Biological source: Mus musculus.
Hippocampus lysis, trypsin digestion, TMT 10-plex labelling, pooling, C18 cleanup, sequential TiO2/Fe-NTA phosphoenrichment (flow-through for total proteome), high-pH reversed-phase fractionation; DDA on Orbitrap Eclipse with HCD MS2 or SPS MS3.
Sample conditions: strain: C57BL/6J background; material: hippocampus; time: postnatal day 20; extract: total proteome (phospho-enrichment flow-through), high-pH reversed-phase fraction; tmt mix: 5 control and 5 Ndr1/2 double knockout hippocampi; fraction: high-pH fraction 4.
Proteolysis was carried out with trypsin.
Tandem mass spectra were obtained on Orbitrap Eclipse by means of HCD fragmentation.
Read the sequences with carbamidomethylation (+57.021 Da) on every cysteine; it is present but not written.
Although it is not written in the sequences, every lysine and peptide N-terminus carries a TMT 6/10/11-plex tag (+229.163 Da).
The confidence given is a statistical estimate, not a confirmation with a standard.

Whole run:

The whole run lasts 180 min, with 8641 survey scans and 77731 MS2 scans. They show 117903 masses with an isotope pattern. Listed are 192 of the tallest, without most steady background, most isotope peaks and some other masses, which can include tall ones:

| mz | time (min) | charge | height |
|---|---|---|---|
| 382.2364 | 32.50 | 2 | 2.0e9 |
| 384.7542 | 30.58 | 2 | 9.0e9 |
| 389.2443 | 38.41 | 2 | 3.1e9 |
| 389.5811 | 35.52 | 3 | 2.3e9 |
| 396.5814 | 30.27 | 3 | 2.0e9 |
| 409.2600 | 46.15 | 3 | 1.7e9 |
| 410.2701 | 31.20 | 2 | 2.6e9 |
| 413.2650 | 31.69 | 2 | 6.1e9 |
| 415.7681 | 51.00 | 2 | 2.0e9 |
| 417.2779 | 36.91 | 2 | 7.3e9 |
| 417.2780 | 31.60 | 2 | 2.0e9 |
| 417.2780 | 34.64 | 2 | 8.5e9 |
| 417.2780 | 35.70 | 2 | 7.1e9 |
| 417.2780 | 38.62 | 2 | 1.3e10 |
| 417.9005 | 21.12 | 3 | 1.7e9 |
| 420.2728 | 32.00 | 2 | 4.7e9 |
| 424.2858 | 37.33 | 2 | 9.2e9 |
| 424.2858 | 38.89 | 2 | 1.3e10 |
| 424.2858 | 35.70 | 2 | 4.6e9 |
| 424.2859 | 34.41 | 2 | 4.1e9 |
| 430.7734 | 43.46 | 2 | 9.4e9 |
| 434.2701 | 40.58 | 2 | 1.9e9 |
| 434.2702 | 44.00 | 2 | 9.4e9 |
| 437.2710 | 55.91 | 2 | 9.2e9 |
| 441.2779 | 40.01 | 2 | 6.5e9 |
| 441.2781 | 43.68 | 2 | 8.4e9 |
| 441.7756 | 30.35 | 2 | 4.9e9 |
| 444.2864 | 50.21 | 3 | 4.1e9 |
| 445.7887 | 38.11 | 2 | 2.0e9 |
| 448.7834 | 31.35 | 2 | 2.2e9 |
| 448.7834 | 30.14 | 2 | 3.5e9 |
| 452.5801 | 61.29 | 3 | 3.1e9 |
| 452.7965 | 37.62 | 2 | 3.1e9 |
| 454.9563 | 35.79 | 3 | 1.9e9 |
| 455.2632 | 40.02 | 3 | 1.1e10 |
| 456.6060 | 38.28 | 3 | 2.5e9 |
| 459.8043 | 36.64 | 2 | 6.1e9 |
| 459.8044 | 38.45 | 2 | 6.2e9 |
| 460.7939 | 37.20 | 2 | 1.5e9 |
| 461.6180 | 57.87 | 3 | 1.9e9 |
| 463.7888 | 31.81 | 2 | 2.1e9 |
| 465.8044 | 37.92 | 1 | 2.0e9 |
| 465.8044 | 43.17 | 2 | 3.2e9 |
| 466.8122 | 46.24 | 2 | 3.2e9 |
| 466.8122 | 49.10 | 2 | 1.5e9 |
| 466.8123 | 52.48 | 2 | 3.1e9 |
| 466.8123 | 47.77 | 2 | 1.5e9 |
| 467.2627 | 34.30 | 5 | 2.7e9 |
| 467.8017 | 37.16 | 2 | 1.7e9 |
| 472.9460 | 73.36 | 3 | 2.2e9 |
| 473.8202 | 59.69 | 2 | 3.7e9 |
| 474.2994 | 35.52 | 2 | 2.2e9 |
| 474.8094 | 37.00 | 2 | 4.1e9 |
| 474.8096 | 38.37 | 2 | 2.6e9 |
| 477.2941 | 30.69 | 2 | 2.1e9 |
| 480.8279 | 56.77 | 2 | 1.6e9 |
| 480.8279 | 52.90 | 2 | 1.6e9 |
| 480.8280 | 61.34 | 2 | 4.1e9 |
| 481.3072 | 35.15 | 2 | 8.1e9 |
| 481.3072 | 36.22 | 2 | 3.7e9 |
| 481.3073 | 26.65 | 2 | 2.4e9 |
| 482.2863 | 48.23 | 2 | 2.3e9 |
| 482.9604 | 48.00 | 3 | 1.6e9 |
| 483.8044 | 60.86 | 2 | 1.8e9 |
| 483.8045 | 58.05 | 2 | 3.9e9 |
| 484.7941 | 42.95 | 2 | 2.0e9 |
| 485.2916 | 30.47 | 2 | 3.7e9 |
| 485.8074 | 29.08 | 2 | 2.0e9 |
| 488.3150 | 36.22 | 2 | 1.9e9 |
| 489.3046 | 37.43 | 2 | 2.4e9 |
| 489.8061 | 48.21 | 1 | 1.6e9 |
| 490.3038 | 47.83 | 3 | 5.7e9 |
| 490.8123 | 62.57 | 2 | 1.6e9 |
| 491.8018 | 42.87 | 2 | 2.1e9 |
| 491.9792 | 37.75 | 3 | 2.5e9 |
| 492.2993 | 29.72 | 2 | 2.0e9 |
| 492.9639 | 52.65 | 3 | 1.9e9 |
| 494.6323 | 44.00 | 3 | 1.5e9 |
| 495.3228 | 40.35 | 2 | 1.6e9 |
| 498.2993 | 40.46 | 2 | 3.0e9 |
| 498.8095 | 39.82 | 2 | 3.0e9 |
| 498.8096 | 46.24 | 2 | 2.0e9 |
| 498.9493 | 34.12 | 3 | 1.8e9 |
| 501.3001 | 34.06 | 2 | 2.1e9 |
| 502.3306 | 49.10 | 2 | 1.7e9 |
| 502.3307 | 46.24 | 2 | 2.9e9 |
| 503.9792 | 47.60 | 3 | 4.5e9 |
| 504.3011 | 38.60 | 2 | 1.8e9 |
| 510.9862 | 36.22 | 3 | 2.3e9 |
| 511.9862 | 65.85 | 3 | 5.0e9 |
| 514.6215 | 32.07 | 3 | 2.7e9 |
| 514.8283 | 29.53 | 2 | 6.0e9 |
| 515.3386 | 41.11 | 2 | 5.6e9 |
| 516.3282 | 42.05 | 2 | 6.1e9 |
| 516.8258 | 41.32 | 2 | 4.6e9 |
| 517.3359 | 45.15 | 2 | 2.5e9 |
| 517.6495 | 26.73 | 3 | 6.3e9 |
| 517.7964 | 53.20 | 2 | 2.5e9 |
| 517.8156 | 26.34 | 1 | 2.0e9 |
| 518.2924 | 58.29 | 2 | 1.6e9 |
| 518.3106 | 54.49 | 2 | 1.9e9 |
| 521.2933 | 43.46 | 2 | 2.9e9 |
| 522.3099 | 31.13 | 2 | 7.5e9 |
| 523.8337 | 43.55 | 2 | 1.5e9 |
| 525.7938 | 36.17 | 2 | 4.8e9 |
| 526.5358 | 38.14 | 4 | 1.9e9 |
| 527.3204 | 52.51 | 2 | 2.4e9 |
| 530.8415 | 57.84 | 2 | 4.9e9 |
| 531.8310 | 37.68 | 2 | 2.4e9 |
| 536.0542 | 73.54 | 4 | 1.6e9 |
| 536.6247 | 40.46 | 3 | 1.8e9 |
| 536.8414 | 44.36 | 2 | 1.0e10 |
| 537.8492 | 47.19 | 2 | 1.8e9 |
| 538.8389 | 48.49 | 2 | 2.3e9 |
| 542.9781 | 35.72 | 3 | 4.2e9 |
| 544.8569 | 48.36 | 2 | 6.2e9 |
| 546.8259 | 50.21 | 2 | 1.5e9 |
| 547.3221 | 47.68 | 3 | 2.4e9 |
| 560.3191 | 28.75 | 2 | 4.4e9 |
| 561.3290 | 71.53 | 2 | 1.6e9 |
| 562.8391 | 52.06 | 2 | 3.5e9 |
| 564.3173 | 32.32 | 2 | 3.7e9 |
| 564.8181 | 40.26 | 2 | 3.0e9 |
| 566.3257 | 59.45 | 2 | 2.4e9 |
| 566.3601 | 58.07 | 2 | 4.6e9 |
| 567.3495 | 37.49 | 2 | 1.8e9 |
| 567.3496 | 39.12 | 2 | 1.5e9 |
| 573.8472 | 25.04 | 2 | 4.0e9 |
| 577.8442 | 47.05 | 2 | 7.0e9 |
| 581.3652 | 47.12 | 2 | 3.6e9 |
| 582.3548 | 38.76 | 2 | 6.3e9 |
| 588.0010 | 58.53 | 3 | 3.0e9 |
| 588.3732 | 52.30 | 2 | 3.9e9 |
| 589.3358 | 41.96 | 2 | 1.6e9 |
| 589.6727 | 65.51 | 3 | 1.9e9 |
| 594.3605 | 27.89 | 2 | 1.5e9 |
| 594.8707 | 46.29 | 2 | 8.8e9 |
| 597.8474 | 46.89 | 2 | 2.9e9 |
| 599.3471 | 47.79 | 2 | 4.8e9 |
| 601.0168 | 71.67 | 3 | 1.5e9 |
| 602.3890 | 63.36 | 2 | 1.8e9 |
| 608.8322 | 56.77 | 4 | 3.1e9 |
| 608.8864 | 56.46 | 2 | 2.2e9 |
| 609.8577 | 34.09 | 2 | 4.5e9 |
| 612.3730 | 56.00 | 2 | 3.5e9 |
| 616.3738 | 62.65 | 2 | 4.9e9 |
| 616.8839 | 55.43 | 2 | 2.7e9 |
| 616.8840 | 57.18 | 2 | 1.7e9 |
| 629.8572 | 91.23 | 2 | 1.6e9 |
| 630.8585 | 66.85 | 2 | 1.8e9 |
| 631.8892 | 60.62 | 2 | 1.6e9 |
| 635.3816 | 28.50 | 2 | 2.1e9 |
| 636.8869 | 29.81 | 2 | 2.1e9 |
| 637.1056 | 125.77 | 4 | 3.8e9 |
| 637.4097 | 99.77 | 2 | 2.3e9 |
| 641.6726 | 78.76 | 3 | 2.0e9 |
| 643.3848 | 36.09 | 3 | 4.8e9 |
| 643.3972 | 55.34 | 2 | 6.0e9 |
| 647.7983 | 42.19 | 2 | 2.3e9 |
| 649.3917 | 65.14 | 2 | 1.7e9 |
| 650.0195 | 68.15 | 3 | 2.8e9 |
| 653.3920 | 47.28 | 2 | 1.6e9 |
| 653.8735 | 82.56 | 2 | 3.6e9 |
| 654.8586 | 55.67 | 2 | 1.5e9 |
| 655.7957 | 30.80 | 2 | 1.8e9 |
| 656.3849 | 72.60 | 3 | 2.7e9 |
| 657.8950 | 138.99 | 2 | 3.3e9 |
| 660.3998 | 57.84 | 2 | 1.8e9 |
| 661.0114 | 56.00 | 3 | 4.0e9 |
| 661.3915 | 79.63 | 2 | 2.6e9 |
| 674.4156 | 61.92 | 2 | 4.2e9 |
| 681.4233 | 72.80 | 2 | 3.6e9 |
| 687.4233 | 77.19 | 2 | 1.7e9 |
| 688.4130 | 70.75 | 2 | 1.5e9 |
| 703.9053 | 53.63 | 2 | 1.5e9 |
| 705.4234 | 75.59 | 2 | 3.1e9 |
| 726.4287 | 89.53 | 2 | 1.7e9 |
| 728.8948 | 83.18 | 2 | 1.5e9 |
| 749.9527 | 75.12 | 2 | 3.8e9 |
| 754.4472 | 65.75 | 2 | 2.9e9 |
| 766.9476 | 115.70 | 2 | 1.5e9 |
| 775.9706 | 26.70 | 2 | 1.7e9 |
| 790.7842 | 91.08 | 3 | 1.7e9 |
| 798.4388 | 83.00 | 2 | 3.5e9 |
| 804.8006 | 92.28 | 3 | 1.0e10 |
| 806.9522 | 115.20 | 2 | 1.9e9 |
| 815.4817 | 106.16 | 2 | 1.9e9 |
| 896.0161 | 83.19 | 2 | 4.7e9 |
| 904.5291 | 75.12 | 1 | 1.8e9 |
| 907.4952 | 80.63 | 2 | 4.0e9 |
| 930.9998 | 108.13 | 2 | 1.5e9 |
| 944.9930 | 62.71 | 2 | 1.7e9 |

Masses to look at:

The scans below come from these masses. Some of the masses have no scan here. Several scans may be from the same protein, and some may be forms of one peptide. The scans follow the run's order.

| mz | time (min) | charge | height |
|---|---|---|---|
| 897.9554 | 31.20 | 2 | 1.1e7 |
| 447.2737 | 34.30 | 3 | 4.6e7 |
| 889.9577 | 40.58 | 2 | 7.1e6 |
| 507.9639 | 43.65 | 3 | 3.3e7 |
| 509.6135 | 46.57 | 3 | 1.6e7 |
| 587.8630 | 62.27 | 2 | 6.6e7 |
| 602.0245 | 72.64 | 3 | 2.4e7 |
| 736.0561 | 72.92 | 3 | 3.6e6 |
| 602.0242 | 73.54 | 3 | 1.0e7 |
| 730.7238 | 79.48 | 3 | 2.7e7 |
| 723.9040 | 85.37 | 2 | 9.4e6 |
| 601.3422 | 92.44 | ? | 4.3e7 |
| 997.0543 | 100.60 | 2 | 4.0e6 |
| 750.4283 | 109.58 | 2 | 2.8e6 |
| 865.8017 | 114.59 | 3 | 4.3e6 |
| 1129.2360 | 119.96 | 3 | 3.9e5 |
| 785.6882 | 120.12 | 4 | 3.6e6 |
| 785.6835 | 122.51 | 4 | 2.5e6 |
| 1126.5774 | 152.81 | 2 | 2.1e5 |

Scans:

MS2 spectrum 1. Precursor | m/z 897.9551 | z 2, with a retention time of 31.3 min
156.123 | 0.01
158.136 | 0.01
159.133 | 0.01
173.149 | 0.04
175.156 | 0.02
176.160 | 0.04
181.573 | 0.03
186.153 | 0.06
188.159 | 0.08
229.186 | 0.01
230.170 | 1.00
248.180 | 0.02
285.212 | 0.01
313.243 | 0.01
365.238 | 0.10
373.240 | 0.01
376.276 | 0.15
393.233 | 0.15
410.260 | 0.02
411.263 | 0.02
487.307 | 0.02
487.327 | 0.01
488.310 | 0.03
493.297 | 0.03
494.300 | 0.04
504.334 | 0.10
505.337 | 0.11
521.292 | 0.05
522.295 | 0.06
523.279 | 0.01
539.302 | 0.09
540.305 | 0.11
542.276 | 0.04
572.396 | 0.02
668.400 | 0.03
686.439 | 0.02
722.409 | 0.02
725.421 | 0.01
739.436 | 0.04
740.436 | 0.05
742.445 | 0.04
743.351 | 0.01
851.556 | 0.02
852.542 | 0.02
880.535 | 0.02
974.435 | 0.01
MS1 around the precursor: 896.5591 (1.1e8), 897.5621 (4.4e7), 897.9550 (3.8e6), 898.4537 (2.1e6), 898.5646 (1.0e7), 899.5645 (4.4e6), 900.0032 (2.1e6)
Peptide call: M(ox)NDSNSSGAGGPVK
Estimated probability: 0.60
Protein: Ras-related protein Rab-8B (Rab8b, P61028), if the peptide is right
Assigned peaks:
230.170	tag ion
376.276	y1
542.276	b3-64
572.396	y3
686.439	y5
740.436	y6-17
743.351	b5-64
974.435	b8-64

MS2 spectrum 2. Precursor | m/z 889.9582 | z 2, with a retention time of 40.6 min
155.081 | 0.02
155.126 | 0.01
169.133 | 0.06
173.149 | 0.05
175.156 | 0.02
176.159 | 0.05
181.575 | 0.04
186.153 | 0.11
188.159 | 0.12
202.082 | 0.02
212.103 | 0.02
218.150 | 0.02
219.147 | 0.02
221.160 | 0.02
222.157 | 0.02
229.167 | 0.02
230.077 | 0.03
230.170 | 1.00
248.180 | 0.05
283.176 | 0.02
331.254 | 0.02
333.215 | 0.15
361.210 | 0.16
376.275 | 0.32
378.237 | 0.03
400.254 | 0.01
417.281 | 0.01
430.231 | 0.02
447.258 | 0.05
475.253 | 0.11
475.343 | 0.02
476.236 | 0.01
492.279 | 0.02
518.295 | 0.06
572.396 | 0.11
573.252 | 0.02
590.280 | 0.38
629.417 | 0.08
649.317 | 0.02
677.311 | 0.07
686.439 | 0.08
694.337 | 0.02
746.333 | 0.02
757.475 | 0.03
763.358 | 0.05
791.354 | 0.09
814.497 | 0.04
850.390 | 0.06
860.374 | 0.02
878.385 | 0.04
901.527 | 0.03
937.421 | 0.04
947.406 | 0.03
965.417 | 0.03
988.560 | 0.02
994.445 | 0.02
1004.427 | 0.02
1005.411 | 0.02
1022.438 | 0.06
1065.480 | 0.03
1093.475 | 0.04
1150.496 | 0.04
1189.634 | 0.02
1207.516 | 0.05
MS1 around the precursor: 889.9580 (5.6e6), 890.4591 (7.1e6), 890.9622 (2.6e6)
Peptide call: MNDSNSSGAGGPVK
Estimated probability: 0.99
Protein: Ras-related protein Rab-8B (Rab8b, P61028)
Assigned peaks:
155.081	internal GP
202.082	internal SN
212.103	internal GGP
230.077	internal ND
230.170	tag ion
333.215	a1
361.210	b1
376.275	y1
447.258	a2
475.253	b2
475.343	y2
572.396	y3
573.252	b3-17
590.280	b3
629.417	y4
649.317	a4
677.311	b4
686.439	y5
757.475	y6
763.358	a5
791.354	b5
814.497	y7
850.390	a6
860.374	b6-18
878.385	b6
901.527	y8
937.421	a7
947.406	b7-18
965.417	b7
988.560	y9
994.445	a8
1004.427	b8-18
1005.411	b8-17
1022.438	b8
1065.480	a9
1093.475	b9
1150.496	b10
1189.634	y11
1207.516	b11

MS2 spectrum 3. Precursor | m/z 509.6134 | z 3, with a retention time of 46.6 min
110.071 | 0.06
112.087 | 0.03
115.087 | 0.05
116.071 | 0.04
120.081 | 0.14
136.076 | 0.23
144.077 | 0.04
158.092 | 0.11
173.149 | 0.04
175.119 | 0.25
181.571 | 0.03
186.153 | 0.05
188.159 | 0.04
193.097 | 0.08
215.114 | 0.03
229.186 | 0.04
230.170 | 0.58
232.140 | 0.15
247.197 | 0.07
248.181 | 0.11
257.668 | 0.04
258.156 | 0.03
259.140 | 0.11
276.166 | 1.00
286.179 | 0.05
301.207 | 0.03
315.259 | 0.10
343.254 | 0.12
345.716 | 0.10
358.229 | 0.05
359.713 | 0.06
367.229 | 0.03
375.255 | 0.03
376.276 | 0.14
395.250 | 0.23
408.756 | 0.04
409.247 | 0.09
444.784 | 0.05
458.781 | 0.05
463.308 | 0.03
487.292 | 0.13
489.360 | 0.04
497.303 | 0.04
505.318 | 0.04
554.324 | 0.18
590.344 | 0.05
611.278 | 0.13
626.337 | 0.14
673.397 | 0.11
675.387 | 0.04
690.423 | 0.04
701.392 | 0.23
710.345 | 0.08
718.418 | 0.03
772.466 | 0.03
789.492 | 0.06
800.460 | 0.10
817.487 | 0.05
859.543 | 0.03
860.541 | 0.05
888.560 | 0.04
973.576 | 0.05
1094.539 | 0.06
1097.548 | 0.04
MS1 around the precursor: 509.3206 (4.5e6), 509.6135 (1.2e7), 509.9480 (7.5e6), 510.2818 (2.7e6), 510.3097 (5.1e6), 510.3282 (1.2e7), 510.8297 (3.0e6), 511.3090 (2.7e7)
Peptide call: QRGFVVGYDTR
Estimated probability: 0.99
Protein: Glucose 1,6-bisphosphate synthase (Pgm2l1, Q8CAA7)
Assigned peaks:
112.087	immonium R-17
120.081	immonium F
136.076	immonium Y
158.092	y1-17
175.119	y1
230.170	tag ion
257.668	b2^2+
258.156	y2-18
259.140	y2-17
276.166	y2
286.179	b3^2+
358.229	b1
359.713	b4^2+
409.247	b5^2+
458.781	b6^2+
487.292	b7^2+
497.303	b2-17
554.324	b3-17
611.278	y5
626.337	b9^2+
690.423	a4
701.392	b4-17
710.345	y6
718.418	b4
789.492	a5
800.460	b5-17
817.487	b5
973.576	b7

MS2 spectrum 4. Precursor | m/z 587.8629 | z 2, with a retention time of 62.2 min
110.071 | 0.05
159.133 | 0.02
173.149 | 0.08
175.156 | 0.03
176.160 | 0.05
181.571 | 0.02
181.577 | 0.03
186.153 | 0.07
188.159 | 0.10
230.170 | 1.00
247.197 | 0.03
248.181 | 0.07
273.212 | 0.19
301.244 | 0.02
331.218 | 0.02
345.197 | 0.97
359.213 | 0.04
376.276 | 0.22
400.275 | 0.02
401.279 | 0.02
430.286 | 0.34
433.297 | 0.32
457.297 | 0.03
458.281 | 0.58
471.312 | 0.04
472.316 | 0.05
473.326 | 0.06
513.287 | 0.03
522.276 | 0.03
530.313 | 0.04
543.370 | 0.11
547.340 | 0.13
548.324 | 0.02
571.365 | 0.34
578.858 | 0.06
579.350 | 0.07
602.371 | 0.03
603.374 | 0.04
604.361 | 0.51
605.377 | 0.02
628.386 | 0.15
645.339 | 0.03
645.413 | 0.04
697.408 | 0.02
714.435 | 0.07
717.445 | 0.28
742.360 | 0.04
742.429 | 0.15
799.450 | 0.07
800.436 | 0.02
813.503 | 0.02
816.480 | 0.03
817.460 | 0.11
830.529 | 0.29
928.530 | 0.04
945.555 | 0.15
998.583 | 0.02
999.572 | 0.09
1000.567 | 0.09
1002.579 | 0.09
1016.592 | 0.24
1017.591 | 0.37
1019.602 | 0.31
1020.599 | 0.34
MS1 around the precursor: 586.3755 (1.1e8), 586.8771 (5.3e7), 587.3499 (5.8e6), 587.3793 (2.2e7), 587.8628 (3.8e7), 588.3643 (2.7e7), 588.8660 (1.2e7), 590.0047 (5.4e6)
Peptide call: DLLGNGK
Estimated probability: 0.99
Protein: Glucose 1,6-bisphosphate synthase (Pgm2l1, Q8CAA7)
Assigned peaks:
230.170	tag ion
345.197	b1
376.276	y1
430.286	a2
433.297	y2
458.281	b2
530.313	y3-17
543.370	a3
547.340	y3
571.365	b3
578.858	prec-18^2+
579.350	prec-17^2+
604.361	y4
628.386	b4
714.435	a5
717.445	y5
742.429	b5
799.450	b6
813.503	y6-17
830.529	y6

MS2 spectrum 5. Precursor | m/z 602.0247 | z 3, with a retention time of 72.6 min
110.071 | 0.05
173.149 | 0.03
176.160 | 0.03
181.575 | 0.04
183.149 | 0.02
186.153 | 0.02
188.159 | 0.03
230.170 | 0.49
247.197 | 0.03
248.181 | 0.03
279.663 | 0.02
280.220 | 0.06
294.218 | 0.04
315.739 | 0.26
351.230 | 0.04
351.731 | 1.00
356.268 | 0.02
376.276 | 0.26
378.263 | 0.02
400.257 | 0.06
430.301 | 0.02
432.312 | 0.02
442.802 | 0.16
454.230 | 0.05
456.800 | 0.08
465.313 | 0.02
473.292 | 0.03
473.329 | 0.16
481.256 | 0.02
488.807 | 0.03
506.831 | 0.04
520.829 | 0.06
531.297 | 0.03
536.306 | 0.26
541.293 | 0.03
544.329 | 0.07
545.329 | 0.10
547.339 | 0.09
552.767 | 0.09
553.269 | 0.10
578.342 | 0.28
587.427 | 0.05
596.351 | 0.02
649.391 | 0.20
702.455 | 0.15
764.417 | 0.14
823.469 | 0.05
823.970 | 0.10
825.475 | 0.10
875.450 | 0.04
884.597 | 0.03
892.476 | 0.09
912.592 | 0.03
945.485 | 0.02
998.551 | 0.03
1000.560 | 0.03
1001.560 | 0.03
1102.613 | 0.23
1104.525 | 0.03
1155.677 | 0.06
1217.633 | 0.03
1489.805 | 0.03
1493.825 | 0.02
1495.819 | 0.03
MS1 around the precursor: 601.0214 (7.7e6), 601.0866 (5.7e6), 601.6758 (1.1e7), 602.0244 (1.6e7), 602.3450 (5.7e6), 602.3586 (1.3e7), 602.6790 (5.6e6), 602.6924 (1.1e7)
Peptide call: KDPLQDICK
Estimated probability: 0.99
Protein: Glucose 1,6-bisphosphate synthase (Pgm2l1, Q8CAA7)
Assigned peaks:
230.170	tag ion
294.218	b1^2+
351.731	b2^2+
376.276	y1
400.257	b3^2+
454.230	internal DPLQ
456.800	b4^2+
520.829	b5^2+
536.306	y2
578.342	b6^2+
587.427	b1
596.351	prec-17^3+
649.391	y3
702.455	b2
764.417	y4
875.450	y5-17
884.597	a4
892.476	y5
912.592	b4
1102.613	y7
1155.677	b6
1217.633	y8

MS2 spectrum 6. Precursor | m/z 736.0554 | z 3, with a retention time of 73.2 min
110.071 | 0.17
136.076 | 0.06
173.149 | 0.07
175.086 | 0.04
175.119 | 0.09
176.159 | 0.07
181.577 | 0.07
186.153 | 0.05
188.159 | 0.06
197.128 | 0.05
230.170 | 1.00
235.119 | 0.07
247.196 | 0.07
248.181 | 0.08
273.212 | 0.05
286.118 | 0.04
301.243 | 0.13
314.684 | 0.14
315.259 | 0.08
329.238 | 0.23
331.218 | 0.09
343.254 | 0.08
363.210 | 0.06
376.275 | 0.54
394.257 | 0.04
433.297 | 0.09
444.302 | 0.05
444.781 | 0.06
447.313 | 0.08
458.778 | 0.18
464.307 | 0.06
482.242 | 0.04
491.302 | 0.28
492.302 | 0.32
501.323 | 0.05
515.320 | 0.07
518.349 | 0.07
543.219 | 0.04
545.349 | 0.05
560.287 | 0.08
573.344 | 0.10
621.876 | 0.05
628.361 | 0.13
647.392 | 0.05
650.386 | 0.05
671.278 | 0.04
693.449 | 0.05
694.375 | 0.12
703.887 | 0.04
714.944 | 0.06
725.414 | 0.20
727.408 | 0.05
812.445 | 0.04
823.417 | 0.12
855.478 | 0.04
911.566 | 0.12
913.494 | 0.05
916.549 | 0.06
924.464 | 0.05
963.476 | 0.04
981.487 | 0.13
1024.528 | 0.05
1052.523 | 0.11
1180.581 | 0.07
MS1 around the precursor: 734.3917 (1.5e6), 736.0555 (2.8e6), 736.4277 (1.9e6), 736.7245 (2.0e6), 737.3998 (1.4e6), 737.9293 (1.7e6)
Peptide call: VYW(ox)ETGAQITSPHDK
Estimated probability: 0.90
Protein: Glucose 1,6-bisphosphate synthase (Pgm2l1, Q8CAA7)
Assigned peaks:
110.071	immonium H
136.076	immonium Y
230.170	tag ion
235.119	internal PH
301.243	a1
314.684	y3^2+
329.238	b1
363.210	y4^2+
376.275	y1
464.307	a2
491.302	y2
492.302	b2
628.361	y3
694.375	b3
725.414	y4
812.445	y5
823.417	b4
913.494	y6
924.464	b5
963.476	b6-18
981.487	b6
1024.528	a7
1052.523	b7
1180.581	b8

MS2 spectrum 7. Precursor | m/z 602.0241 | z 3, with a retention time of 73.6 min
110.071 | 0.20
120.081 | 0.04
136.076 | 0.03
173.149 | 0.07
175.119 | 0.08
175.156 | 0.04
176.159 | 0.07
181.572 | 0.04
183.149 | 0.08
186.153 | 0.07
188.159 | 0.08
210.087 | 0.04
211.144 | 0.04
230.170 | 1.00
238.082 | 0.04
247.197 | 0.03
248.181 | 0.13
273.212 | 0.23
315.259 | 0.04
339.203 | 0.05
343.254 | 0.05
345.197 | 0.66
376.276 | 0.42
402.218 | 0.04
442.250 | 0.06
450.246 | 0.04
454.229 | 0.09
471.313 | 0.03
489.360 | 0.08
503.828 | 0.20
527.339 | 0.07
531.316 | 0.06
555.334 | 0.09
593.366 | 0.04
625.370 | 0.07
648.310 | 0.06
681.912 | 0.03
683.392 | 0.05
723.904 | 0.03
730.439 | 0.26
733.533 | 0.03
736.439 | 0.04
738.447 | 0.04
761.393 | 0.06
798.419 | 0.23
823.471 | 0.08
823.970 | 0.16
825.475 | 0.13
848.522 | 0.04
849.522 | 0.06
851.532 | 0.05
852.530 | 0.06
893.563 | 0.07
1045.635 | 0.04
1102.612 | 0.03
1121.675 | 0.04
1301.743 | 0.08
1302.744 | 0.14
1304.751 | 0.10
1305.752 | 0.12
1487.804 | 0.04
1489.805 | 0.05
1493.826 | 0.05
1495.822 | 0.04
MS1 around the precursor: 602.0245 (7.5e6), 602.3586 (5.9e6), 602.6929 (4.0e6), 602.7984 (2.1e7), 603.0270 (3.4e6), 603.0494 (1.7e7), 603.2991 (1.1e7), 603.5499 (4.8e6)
Peptide call: DPLQDICKK
Estimated probability: 0.99
Protein: Glucose 1,6-bisphosphate synthase (Pgm2l1, Q8CAA7)
Assigned peaks:
230.170	tag ion
339.203	internal PLQ
345.197	b1
376.276	y1
442.250	b2
454.229	internal PLQD
503.828	y4^2+
527.339	a3
555.334	b3
625.370	y6^2+
681.912	y7^2+
683.392	b4
730.439	y8^2+
733.533	y2
798.419	b5
893.563	y3
1121.675	y5

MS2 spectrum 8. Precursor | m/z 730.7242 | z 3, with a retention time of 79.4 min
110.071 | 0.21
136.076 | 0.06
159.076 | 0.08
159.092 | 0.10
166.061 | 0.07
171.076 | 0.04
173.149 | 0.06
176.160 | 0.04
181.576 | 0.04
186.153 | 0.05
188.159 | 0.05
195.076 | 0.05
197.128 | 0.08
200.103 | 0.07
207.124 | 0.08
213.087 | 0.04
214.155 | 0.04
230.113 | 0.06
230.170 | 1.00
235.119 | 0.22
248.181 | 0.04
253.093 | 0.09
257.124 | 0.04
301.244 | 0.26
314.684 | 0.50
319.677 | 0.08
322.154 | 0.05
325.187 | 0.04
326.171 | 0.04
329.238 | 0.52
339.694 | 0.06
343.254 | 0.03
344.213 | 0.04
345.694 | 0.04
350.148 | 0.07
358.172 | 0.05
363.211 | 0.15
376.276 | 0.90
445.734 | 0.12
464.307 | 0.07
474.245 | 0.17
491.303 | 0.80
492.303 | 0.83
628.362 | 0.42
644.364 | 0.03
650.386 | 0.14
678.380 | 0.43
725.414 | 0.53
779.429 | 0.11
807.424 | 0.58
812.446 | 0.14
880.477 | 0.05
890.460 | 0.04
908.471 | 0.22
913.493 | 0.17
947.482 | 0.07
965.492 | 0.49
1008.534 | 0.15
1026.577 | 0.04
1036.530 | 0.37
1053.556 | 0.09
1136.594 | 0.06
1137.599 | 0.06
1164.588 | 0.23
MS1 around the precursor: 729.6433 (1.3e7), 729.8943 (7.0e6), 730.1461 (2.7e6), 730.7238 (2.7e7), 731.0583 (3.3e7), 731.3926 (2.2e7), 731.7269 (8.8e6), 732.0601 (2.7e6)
Compared with scan 6, the neutral mass is about 15.99 Da lighter. Recurring here: that scan's y1, y2, y3, y3^2+, y4, y4^2+, y5 and y6. Shifted by that mass: that scan's b3 to 678.380, b4 to 807.424, b5 to 908.471, b6 to 965.492, b7 to 1036.530.
Peptide call: VYWETGAQITSPHDK
Estimated probability: 0.99
Protein: Glucose 1,6-bisphosphate synthase (Pgm2l1, Q8CAA7)
Assigned peaks:
110.071	immonium H
136.076	immonium Y
159.076	internal TG
159.092	immonium W
200.103	internal AQ
207.124	internal PH-28
230.113	internal TGA
230.170	tag ion
235.119	internal PH
253.093	internal HD
257.124	internal GAQ
301.244	a1
314.684	y3^2+
322.154	internal YW-28
329.238	b1
350.148	internal YW
358.172	internal TGAQ
363.211	y4^2+
376.276	y1
464.307	a2
491.303	y2
492.303	b2
628.362	y3
650.386	a3
678.380	b3
725.414	y4
779.429	a4
807.424	b4
812.446	y5
880.477	a5
890.460	b5-18
908.471	b5
913.493	y6
947.482	b6-18
965.492	b6
1008.534	a7
1026.577	y7
1036.530	b7
1136.594	a8
1137.599	a8 isotope
1164.588	b8

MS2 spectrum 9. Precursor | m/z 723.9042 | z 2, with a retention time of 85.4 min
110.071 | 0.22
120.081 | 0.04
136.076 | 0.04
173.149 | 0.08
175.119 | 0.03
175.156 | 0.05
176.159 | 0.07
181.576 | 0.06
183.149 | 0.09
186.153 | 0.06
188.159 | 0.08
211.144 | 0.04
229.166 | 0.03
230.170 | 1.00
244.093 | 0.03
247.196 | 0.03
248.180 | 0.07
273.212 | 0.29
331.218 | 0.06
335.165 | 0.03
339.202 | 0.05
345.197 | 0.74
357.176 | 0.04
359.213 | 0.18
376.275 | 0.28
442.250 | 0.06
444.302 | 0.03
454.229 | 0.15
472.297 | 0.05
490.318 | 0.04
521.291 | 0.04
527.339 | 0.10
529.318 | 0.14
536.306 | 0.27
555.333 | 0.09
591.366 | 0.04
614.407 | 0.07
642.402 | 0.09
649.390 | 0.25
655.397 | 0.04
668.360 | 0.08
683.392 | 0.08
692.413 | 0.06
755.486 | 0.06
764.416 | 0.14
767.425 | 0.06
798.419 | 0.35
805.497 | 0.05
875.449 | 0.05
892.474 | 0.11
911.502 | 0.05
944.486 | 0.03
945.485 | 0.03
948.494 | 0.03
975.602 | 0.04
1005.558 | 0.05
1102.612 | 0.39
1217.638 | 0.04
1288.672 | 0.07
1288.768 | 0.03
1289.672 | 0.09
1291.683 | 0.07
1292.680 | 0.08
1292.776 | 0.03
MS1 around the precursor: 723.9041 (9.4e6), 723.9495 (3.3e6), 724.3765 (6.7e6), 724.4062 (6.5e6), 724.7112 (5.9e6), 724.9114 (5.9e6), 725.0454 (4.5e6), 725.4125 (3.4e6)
Compared with scan 7, the neutral mass is about 357.26 Da lighter. The peaks in common include that scan's b1, b2, b3, b4, b5 and y1. Shifted by that mass: that scan's y3 to 536.306 (y2 here), y5 to 764.416 (y4 here).
Peptide call: DPLQDICK
Estimated probability: 0.99
Protein: Glucose 1,6-bisphosphate synthase (Pgm2l1, Q8CAA7)
Assigned peaks:
183.149	internal PL-28
211.144	internal PL
230.170	tag ion
244.093	internal QD
339.202	internal PLQ
345.197	b1
357.176	internal LQD
376.275	y1
442.250	b2
454.229	internal PLQD
527.339	a3
536.306	y2
555.333	b3
649.390	y3
655.397	a4
683.392	b4
764.416	y4
798.419	b5
875.449	y5-17
892.474	y5
911.502	b6
1005.558	y6
1102.612	y7

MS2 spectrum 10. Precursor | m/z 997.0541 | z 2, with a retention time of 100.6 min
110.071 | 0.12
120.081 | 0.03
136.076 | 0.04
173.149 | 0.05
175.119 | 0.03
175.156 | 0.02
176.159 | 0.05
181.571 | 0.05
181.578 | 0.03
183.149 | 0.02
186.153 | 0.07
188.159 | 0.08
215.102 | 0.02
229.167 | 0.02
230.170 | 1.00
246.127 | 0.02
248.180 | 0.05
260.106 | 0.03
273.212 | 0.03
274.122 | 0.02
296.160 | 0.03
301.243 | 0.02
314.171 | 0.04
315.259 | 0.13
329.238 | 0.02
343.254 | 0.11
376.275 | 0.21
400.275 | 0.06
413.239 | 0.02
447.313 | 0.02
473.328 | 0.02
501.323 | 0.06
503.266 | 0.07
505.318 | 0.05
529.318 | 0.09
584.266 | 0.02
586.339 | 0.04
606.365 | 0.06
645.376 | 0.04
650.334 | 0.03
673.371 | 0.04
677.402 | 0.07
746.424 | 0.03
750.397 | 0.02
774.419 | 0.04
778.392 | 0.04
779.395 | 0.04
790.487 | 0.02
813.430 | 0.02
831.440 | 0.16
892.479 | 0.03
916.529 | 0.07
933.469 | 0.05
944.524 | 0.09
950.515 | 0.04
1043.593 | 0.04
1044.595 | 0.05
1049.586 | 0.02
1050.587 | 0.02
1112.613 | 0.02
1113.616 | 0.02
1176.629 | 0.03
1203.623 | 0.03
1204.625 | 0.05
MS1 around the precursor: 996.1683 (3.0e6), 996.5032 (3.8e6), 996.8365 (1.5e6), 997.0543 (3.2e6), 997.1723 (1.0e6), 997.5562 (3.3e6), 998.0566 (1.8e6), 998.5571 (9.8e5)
Peptide call: IGEGSTGIVCIATEK
Estimated probability: 0.99
Protein: Serine/threonine-protein kinase PAK 5 (Pak5, Q8C015)
Assigned peaks:
230.170	tag ion
315.259	a1
343.254	b1
376.275	y1
400.275	b2
501.323	a3
505.318	y2
529.318	b3
586.339	b4
606.365	y3
645.376	a5
673.371	b5
677.402	y4
746.424	a6
774.419	b6
790.487	y5
813.430	b7-18
831.440	b7
916.529	a8
944.524	b8
950.515	y6
1043.593	b9
1044.595	b9 isotope
1049.586	y7
1050.587	y7 isotope
1203.623	b10
1204.625	b10 isotope

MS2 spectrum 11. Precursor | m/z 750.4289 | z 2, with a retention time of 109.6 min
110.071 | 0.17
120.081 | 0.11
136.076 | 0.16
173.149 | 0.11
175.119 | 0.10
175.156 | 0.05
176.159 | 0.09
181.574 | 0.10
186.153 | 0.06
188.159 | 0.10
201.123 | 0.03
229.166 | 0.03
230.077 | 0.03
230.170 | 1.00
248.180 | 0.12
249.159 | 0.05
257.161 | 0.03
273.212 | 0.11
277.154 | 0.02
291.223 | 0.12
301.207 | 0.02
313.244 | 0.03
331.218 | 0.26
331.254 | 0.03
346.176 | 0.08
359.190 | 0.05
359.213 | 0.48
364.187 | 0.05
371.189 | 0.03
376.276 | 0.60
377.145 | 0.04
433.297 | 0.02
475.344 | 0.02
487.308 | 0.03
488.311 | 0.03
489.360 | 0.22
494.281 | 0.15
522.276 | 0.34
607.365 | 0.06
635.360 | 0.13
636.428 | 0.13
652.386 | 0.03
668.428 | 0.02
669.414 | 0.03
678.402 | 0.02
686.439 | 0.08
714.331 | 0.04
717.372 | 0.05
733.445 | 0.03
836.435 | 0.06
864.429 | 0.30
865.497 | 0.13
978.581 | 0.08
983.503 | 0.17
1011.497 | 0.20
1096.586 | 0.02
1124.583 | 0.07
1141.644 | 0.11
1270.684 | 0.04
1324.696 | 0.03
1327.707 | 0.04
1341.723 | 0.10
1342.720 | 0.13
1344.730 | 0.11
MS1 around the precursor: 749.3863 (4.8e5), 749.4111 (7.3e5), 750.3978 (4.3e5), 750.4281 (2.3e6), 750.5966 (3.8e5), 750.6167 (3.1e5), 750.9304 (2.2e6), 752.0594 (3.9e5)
Peptide call: EYLDNFIK
Estimated probability: 0.99
Protein: Serine/threonine-protein kinase PAK 5 (Pak5, Q8C015)
Assigned peaks:
120.081	immonium F
136.076	immonium Y
230.077	internal DN
230.170	tag ion
249.159	internal YL-28
277.154	internal YL
331.218	a1
359.213	b1
376.276	y1
377.145	internal DNF
489.360	y2
494.281	a2
522.276	b2
607.365	a3
635.360	b3
636.428	y3
733.445	y4-17
836.435	a5
864.429	b5
865.497	y5
978.581	y6
983.503	a6
1011.497	b6
1096.586	a7
1124.583	b7
1141.644	y7

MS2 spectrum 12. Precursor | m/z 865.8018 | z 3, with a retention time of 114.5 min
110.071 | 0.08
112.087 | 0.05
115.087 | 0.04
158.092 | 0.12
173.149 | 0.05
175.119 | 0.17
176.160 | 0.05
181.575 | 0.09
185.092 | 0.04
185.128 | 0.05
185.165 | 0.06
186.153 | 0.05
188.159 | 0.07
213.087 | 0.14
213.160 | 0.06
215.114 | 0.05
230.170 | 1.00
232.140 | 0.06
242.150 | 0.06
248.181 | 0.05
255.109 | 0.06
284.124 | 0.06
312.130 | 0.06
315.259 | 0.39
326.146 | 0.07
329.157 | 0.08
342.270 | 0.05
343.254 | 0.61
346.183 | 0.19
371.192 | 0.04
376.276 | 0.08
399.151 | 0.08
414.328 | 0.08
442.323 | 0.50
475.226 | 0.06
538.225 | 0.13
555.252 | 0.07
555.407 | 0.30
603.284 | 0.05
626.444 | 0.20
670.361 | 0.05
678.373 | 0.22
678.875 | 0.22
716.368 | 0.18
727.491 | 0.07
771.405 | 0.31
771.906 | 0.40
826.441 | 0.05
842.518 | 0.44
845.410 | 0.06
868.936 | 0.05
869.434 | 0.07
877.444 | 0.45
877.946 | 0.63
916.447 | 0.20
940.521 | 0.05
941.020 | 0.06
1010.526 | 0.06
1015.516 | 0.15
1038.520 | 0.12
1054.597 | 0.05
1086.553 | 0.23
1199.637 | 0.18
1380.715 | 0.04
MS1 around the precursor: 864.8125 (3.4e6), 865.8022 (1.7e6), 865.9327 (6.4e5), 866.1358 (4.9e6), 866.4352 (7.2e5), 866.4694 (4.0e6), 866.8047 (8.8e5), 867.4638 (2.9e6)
Peptide call: IVLATDPDADRLAVAELQENGR
Estimated probability: 0.99
Protein: Glucose 1,6-bisphosphate synthase (Pgm2l1, Q8CAA7)
Assigned peaks:
112.087	immonium R-17
158.092	y1-17
175.119	y1
185.092	internal DP-28
185.128	internal LA
185.165	internal VL-28
213.087	internal DP
213.160	internal VL
215.114	y2-17
230.170	tag ion
232.140	y2
242.150	internal LQ
284.124	internal PDA
315.259	a1
329.157	y3-17
343.254	b1
346.183	y3
371.192	internal ELQ
399.151	internal DPDA
414.328	a2
442.323	b2
475.226	y4
555.252	internal PDADR
555.407	b3
603.284	y5
626.444	b4
678.373	y12^2+
678.875	y12^2+ isotope
716.368	y6
727.491	b5
771.405	y14^2+
771.906	y14^2+ isotope
842.518	b6
845.410	y7
868.936	y16-17^2+
869.434	y16-17^2+ isotope
877.444	y16^2+
877.946	y16^2+ isotope
916.447	y8
940.521	b16^2+
941.020	b16^2+ isotope
1015.516	y9
1054.597	b8
1086.553	y10
1199.637	y11

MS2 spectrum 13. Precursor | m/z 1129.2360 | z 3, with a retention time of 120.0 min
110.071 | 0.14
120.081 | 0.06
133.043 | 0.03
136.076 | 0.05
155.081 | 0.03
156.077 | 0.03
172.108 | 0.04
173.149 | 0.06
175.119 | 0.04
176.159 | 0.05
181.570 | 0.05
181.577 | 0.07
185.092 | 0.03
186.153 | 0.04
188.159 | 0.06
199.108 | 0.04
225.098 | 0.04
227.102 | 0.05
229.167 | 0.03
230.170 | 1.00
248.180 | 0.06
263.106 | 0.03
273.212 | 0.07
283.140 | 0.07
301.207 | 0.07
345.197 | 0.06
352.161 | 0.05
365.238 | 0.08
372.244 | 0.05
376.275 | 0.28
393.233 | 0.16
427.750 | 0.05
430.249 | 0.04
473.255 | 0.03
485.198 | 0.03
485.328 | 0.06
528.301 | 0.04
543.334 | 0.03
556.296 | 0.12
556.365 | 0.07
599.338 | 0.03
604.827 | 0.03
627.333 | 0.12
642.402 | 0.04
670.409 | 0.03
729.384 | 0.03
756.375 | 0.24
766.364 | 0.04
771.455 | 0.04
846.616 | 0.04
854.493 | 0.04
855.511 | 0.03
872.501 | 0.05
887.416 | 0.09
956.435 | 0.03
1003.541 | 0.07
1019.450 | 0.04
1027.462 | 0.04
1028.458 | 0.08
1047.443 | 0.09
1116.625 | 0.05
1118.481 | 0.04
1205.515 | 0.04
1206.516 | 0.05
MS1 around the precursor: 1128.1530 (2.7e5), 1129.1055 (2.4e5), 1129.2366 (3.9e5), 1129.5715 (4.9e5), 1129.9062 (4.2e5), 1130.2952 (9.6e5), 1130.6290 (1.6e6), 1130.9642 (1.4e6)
Peptide call: YYAEMCASPGQSDTTFLEEELKK selected as M+1
Estimated probability: 0.90
Protein: Glucose 1,6-bisphosphate synthase (Pgm2l1, Q8CAA7)
Assigned peaks:
120.081	immonium F
133.043	immonium C(cam)
136.076	immonium Y
230.170	tag ion
283.140	internal PGQ
365.238	a1
376.275	y1
393.233	b1
485.198	internal PGQSD
528.301	a2
556.296	b2
599.338	a3
627.333	b3
756.375	b4
846.616	y3
887.416	b5
1019.450	a6
1047.443	b6
1118.481	b7
1205.515	b8
1206.516	b8 isotope

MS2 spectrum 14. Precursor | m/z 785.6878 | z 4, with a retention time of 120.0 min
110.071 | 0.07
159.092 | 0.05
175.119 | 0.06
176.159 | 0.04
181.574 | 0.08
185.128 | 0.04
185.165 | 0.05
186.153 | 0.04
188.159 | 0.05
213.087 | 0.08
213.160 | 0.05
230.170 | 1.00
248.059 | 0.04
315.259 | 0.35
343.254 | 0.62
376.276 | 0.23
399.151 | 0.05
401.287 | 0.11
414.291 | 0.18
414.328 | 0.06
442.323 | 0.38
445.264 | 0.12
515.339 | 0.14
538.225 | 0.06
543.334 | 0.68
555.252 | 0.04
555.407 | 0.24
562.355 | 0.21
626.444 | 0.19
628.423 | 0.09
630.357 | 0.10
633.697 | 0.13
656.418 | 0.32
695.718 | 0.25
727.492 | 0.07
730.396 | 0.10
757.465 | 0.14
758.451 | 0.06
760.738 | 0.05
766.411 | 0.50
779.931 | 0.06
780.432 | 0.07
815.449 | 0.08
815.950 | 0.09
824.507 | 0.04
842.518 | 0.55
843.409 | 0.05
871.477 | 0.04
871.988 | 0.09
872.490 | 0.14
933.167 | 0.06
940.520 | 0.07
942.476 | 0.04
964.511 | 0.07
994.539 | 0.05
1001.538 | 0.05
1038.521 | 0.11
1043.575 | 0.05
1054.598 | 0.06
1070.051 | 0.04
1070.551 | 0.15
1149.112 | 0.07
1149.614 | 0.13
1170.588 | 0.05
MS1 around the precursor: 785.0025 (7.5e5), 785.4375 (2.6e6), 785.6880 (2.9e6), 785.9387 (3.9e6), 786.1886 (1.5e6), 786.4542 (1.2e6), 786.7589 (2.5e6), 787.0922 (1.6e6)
Peptide call: IVLATDPDADRLAVAELQENGRWK selected as M+1
Estimated probability: 0.99
Protein: Glucose 1,6-bisphosphate synthase (Pgm2l1, Q8CAA7)
Assigned peaks:
159.092	immonium W
185.128	internal LA
185.165	internal VL-28
213.087	internal DP
213.160	internal VL
230.170	tag ion
315.259	a1
343.254	b1
376.276	y1
399.151	internal DPDA
414.328	a2
442.323	b2
445.264	y5^2+
555.252	internal PDADR
555.407	b3
562.355	y2
626.444	b4
630.357	y8^2+
633.697	y14^3+
695.718	y16^3+
727.492	b5
730.396	y10^2+
757.465	y4-18
758.451	y4-17
766.411	y18^3+
779.931	y11^2+
780.432	y11^2+ isotope
815.449	y12^2+
815.950	y12^2+ isotope
824.507	b6-18
842.518	b6
871.988	y13^2+
872.490	y5-17
940.520	b16^2+
1001.538	y6-17
1054.598	b8
1149.112	y18^2+
1149.614	y18^2+ isotope

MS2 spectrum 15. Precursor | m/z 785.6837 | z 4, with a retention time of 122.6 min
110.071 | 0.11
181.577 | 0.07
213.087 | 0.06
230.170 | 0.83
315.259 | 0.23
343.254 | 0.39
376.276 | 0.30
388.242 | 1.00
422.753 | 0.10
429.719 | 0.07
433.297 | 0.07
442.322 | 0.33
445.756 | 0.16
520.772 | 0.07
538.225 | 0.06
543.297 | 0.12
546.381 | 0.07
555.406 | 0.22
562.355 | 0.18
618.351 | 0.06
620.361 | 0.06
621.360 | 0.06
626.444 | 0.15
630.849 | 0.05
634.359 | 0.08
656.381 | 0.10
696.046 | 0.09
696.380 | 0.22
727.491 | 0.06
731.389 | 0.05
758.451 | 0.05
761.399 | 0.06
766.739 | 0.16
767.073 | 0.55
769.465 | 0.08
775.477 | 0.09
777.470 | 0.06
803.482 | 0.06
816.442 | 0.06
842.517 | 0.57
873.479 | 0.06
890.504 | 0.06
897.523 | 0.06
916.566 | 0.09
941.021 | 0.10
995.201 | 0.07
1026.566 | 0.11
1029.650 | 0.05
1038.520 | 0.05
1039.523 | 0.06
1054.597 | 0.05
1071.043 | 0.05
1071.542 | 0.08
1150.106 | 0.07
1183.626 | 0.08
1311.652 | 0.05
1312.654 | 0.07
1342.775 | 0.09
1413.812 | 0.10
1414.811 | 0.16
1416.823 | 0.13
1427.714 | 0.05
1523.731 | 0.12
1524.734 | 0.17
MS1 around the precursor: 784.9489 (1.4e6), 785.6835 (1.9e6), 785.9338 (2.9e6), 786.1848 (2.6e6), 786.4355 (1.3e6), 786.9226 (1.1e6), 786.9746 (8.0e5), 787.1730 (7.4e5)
Against scan 12, the neutral mass is about 544.32 Da heavier. Shared peaks include that scan's b1, b2, b3, b4, b5, b6 and b8. Moved by the same mass: that scan's y3 to 890.504 (y5 here).
Peptide call: IVLATDPDADRLAVAELQEN(deam)GRWK
Estimated probability: 0.99
Protein: Glucose 1,6-bisphosphate synthase (Pgm2l1, Q8CAA7)
Assigned peaks:
213.087	internal DP
230.170	tag ion
315.259	a1
343.254	b1
376.276	y1
388.242	y4^2+
442.322	b2
445.756	y5^2+
555.406	b3
562.355	y2
626.444	b4
630.849	y8^2+
696.046	y16^3+
727.491	b5
758.451	y4-17
766.739	y18^3+
775.477	y4
842.517	b6
873.479	y5-17
890.504	y5
1054.597	b8

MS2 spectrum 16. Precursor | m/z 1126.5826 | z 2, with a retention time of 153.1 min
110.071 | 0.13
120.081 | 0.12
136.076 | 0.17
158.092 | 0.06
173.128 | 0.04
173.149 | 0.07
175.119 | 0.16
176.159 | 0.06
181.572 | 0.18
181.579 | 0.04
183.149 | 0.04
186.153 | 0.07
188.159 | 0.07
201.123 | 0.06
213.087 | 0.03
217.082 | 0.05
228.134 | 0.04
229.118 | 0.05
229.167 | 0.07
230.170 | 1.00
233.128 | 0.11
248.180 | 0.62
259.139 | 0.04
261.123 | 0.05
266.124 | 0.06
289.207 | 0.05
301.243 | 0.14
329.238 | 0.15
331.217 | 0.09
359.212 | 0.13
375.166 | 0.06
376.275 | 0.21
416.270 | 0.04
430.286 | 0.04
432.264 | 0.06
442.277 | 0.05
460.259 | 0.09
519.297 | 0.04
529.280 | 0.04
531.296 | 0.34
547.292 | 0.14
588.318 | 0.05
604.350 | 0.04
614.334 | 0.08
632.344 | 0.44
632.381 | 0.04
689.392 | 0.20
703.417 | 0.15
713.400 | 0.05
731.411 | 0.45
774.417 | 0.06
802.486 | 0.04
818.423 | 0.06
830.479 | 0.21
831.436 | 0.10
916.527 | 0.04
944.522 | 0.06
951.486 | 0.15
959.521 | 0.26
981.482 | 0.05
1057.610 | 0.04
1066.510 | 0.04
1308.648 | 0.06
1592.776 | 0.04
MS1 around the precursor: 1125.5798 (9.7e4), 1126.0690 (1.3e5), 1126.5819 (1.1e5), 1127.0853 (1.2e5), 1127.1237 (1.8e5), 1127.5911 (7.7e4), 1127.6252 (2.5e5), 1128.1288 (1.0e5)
Peptide call: ETSINGLLEDFDNISVTR
Estimated probability: 0.99
Protein: Serine/threonine-protein kinase PAK 5 (Pak5, Q8C015)
Assigned peaks:
120.081	immonium F
158.092	y1-17
175.119	y1
230.170	tag ion
259.139	y2-17
331.217	a1
359.212	b1
432.264	a2
460.259	b2
519.297	a3
529.280	b3-18
547.292	b3
689.392	y6
774.417	b5
831.436	b6
916.527	a7
944.522	b7
951.486	y8
1057.610	b8
1066.510	y9
1308.648	y11
1592.776	y14

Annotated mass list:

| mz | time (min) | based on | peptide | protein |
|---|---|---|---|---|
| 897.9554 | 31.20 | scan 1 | M(ox)NDSNSSGAGGPVK (uncertain) | Rab8b, if the peptide is right |
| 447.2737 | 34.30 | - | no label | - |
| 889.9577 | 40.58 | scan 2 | MNDSNSSGAGGPVK | Rab8b |
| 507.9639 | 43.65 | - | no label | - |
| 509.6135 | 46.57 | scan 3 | QRGFVVGYDTR | Pgm2l1 |
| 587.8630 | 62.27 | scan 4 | DLLGNGK | Pgm2l1 |
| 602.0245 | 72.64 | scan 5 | KDPLQDICK | Pgm2l1 |
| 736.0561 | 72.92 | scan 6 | VYW(ox)ETGAQITSPHDK | Pgm2l1 |
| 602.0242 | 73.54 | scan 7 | DPLQDICKK | Pgm2l1 |
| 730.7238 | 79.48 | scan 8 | VYWETGAQITSPHDK | Pgm2l1 |
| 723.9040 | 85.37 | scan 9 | DPLQDICK | Pgm2l1 |
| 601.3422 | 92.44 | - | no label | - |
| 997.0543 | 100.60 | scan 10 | IGEGSTGIVCIATEK | Pak5 |
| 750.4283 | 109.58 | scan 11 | EYLDNFIK | Pak5 |
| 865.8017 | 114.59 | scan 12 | IVLATDPDADRLAVAELQENGR | Pgm2l1 |
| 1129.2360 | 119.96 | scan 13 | YYAEMCASPGQSDTTFLEEELKK selected as M+1 | Pgm2l1 |
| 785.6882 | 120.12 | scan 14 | IVLATDPDADRLAVAELQENGRWK selected as M+1 | Pgm2l1 |
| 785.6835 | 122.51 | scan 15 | IVLATDPDADRLAVAELQEN(deam)GRWK | Pgm2l1 |
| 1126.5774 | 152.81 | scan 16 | ETSINGLLEDFDNISVTR | Pak5 |

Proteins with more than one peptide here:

- Scans 3, 4, 5, 6, 7, 8, 9, 12, 13, 14 and 15: 9 peptides of Glucose 1,6-bisphosphate synthase (Pgm2l1, Q8CAA7). These scans cover residues 108-118, 186-200, 229-238, 327-350, 420-426 and 577-599 of its 621 residues.
- Scans 10, 11 and 16: 3 peptides of Serine/threonine-protein kinase PAK 5 (Pak5, Q8C015). These scans cover residues 79-96 and 447-469 of its 719 residues.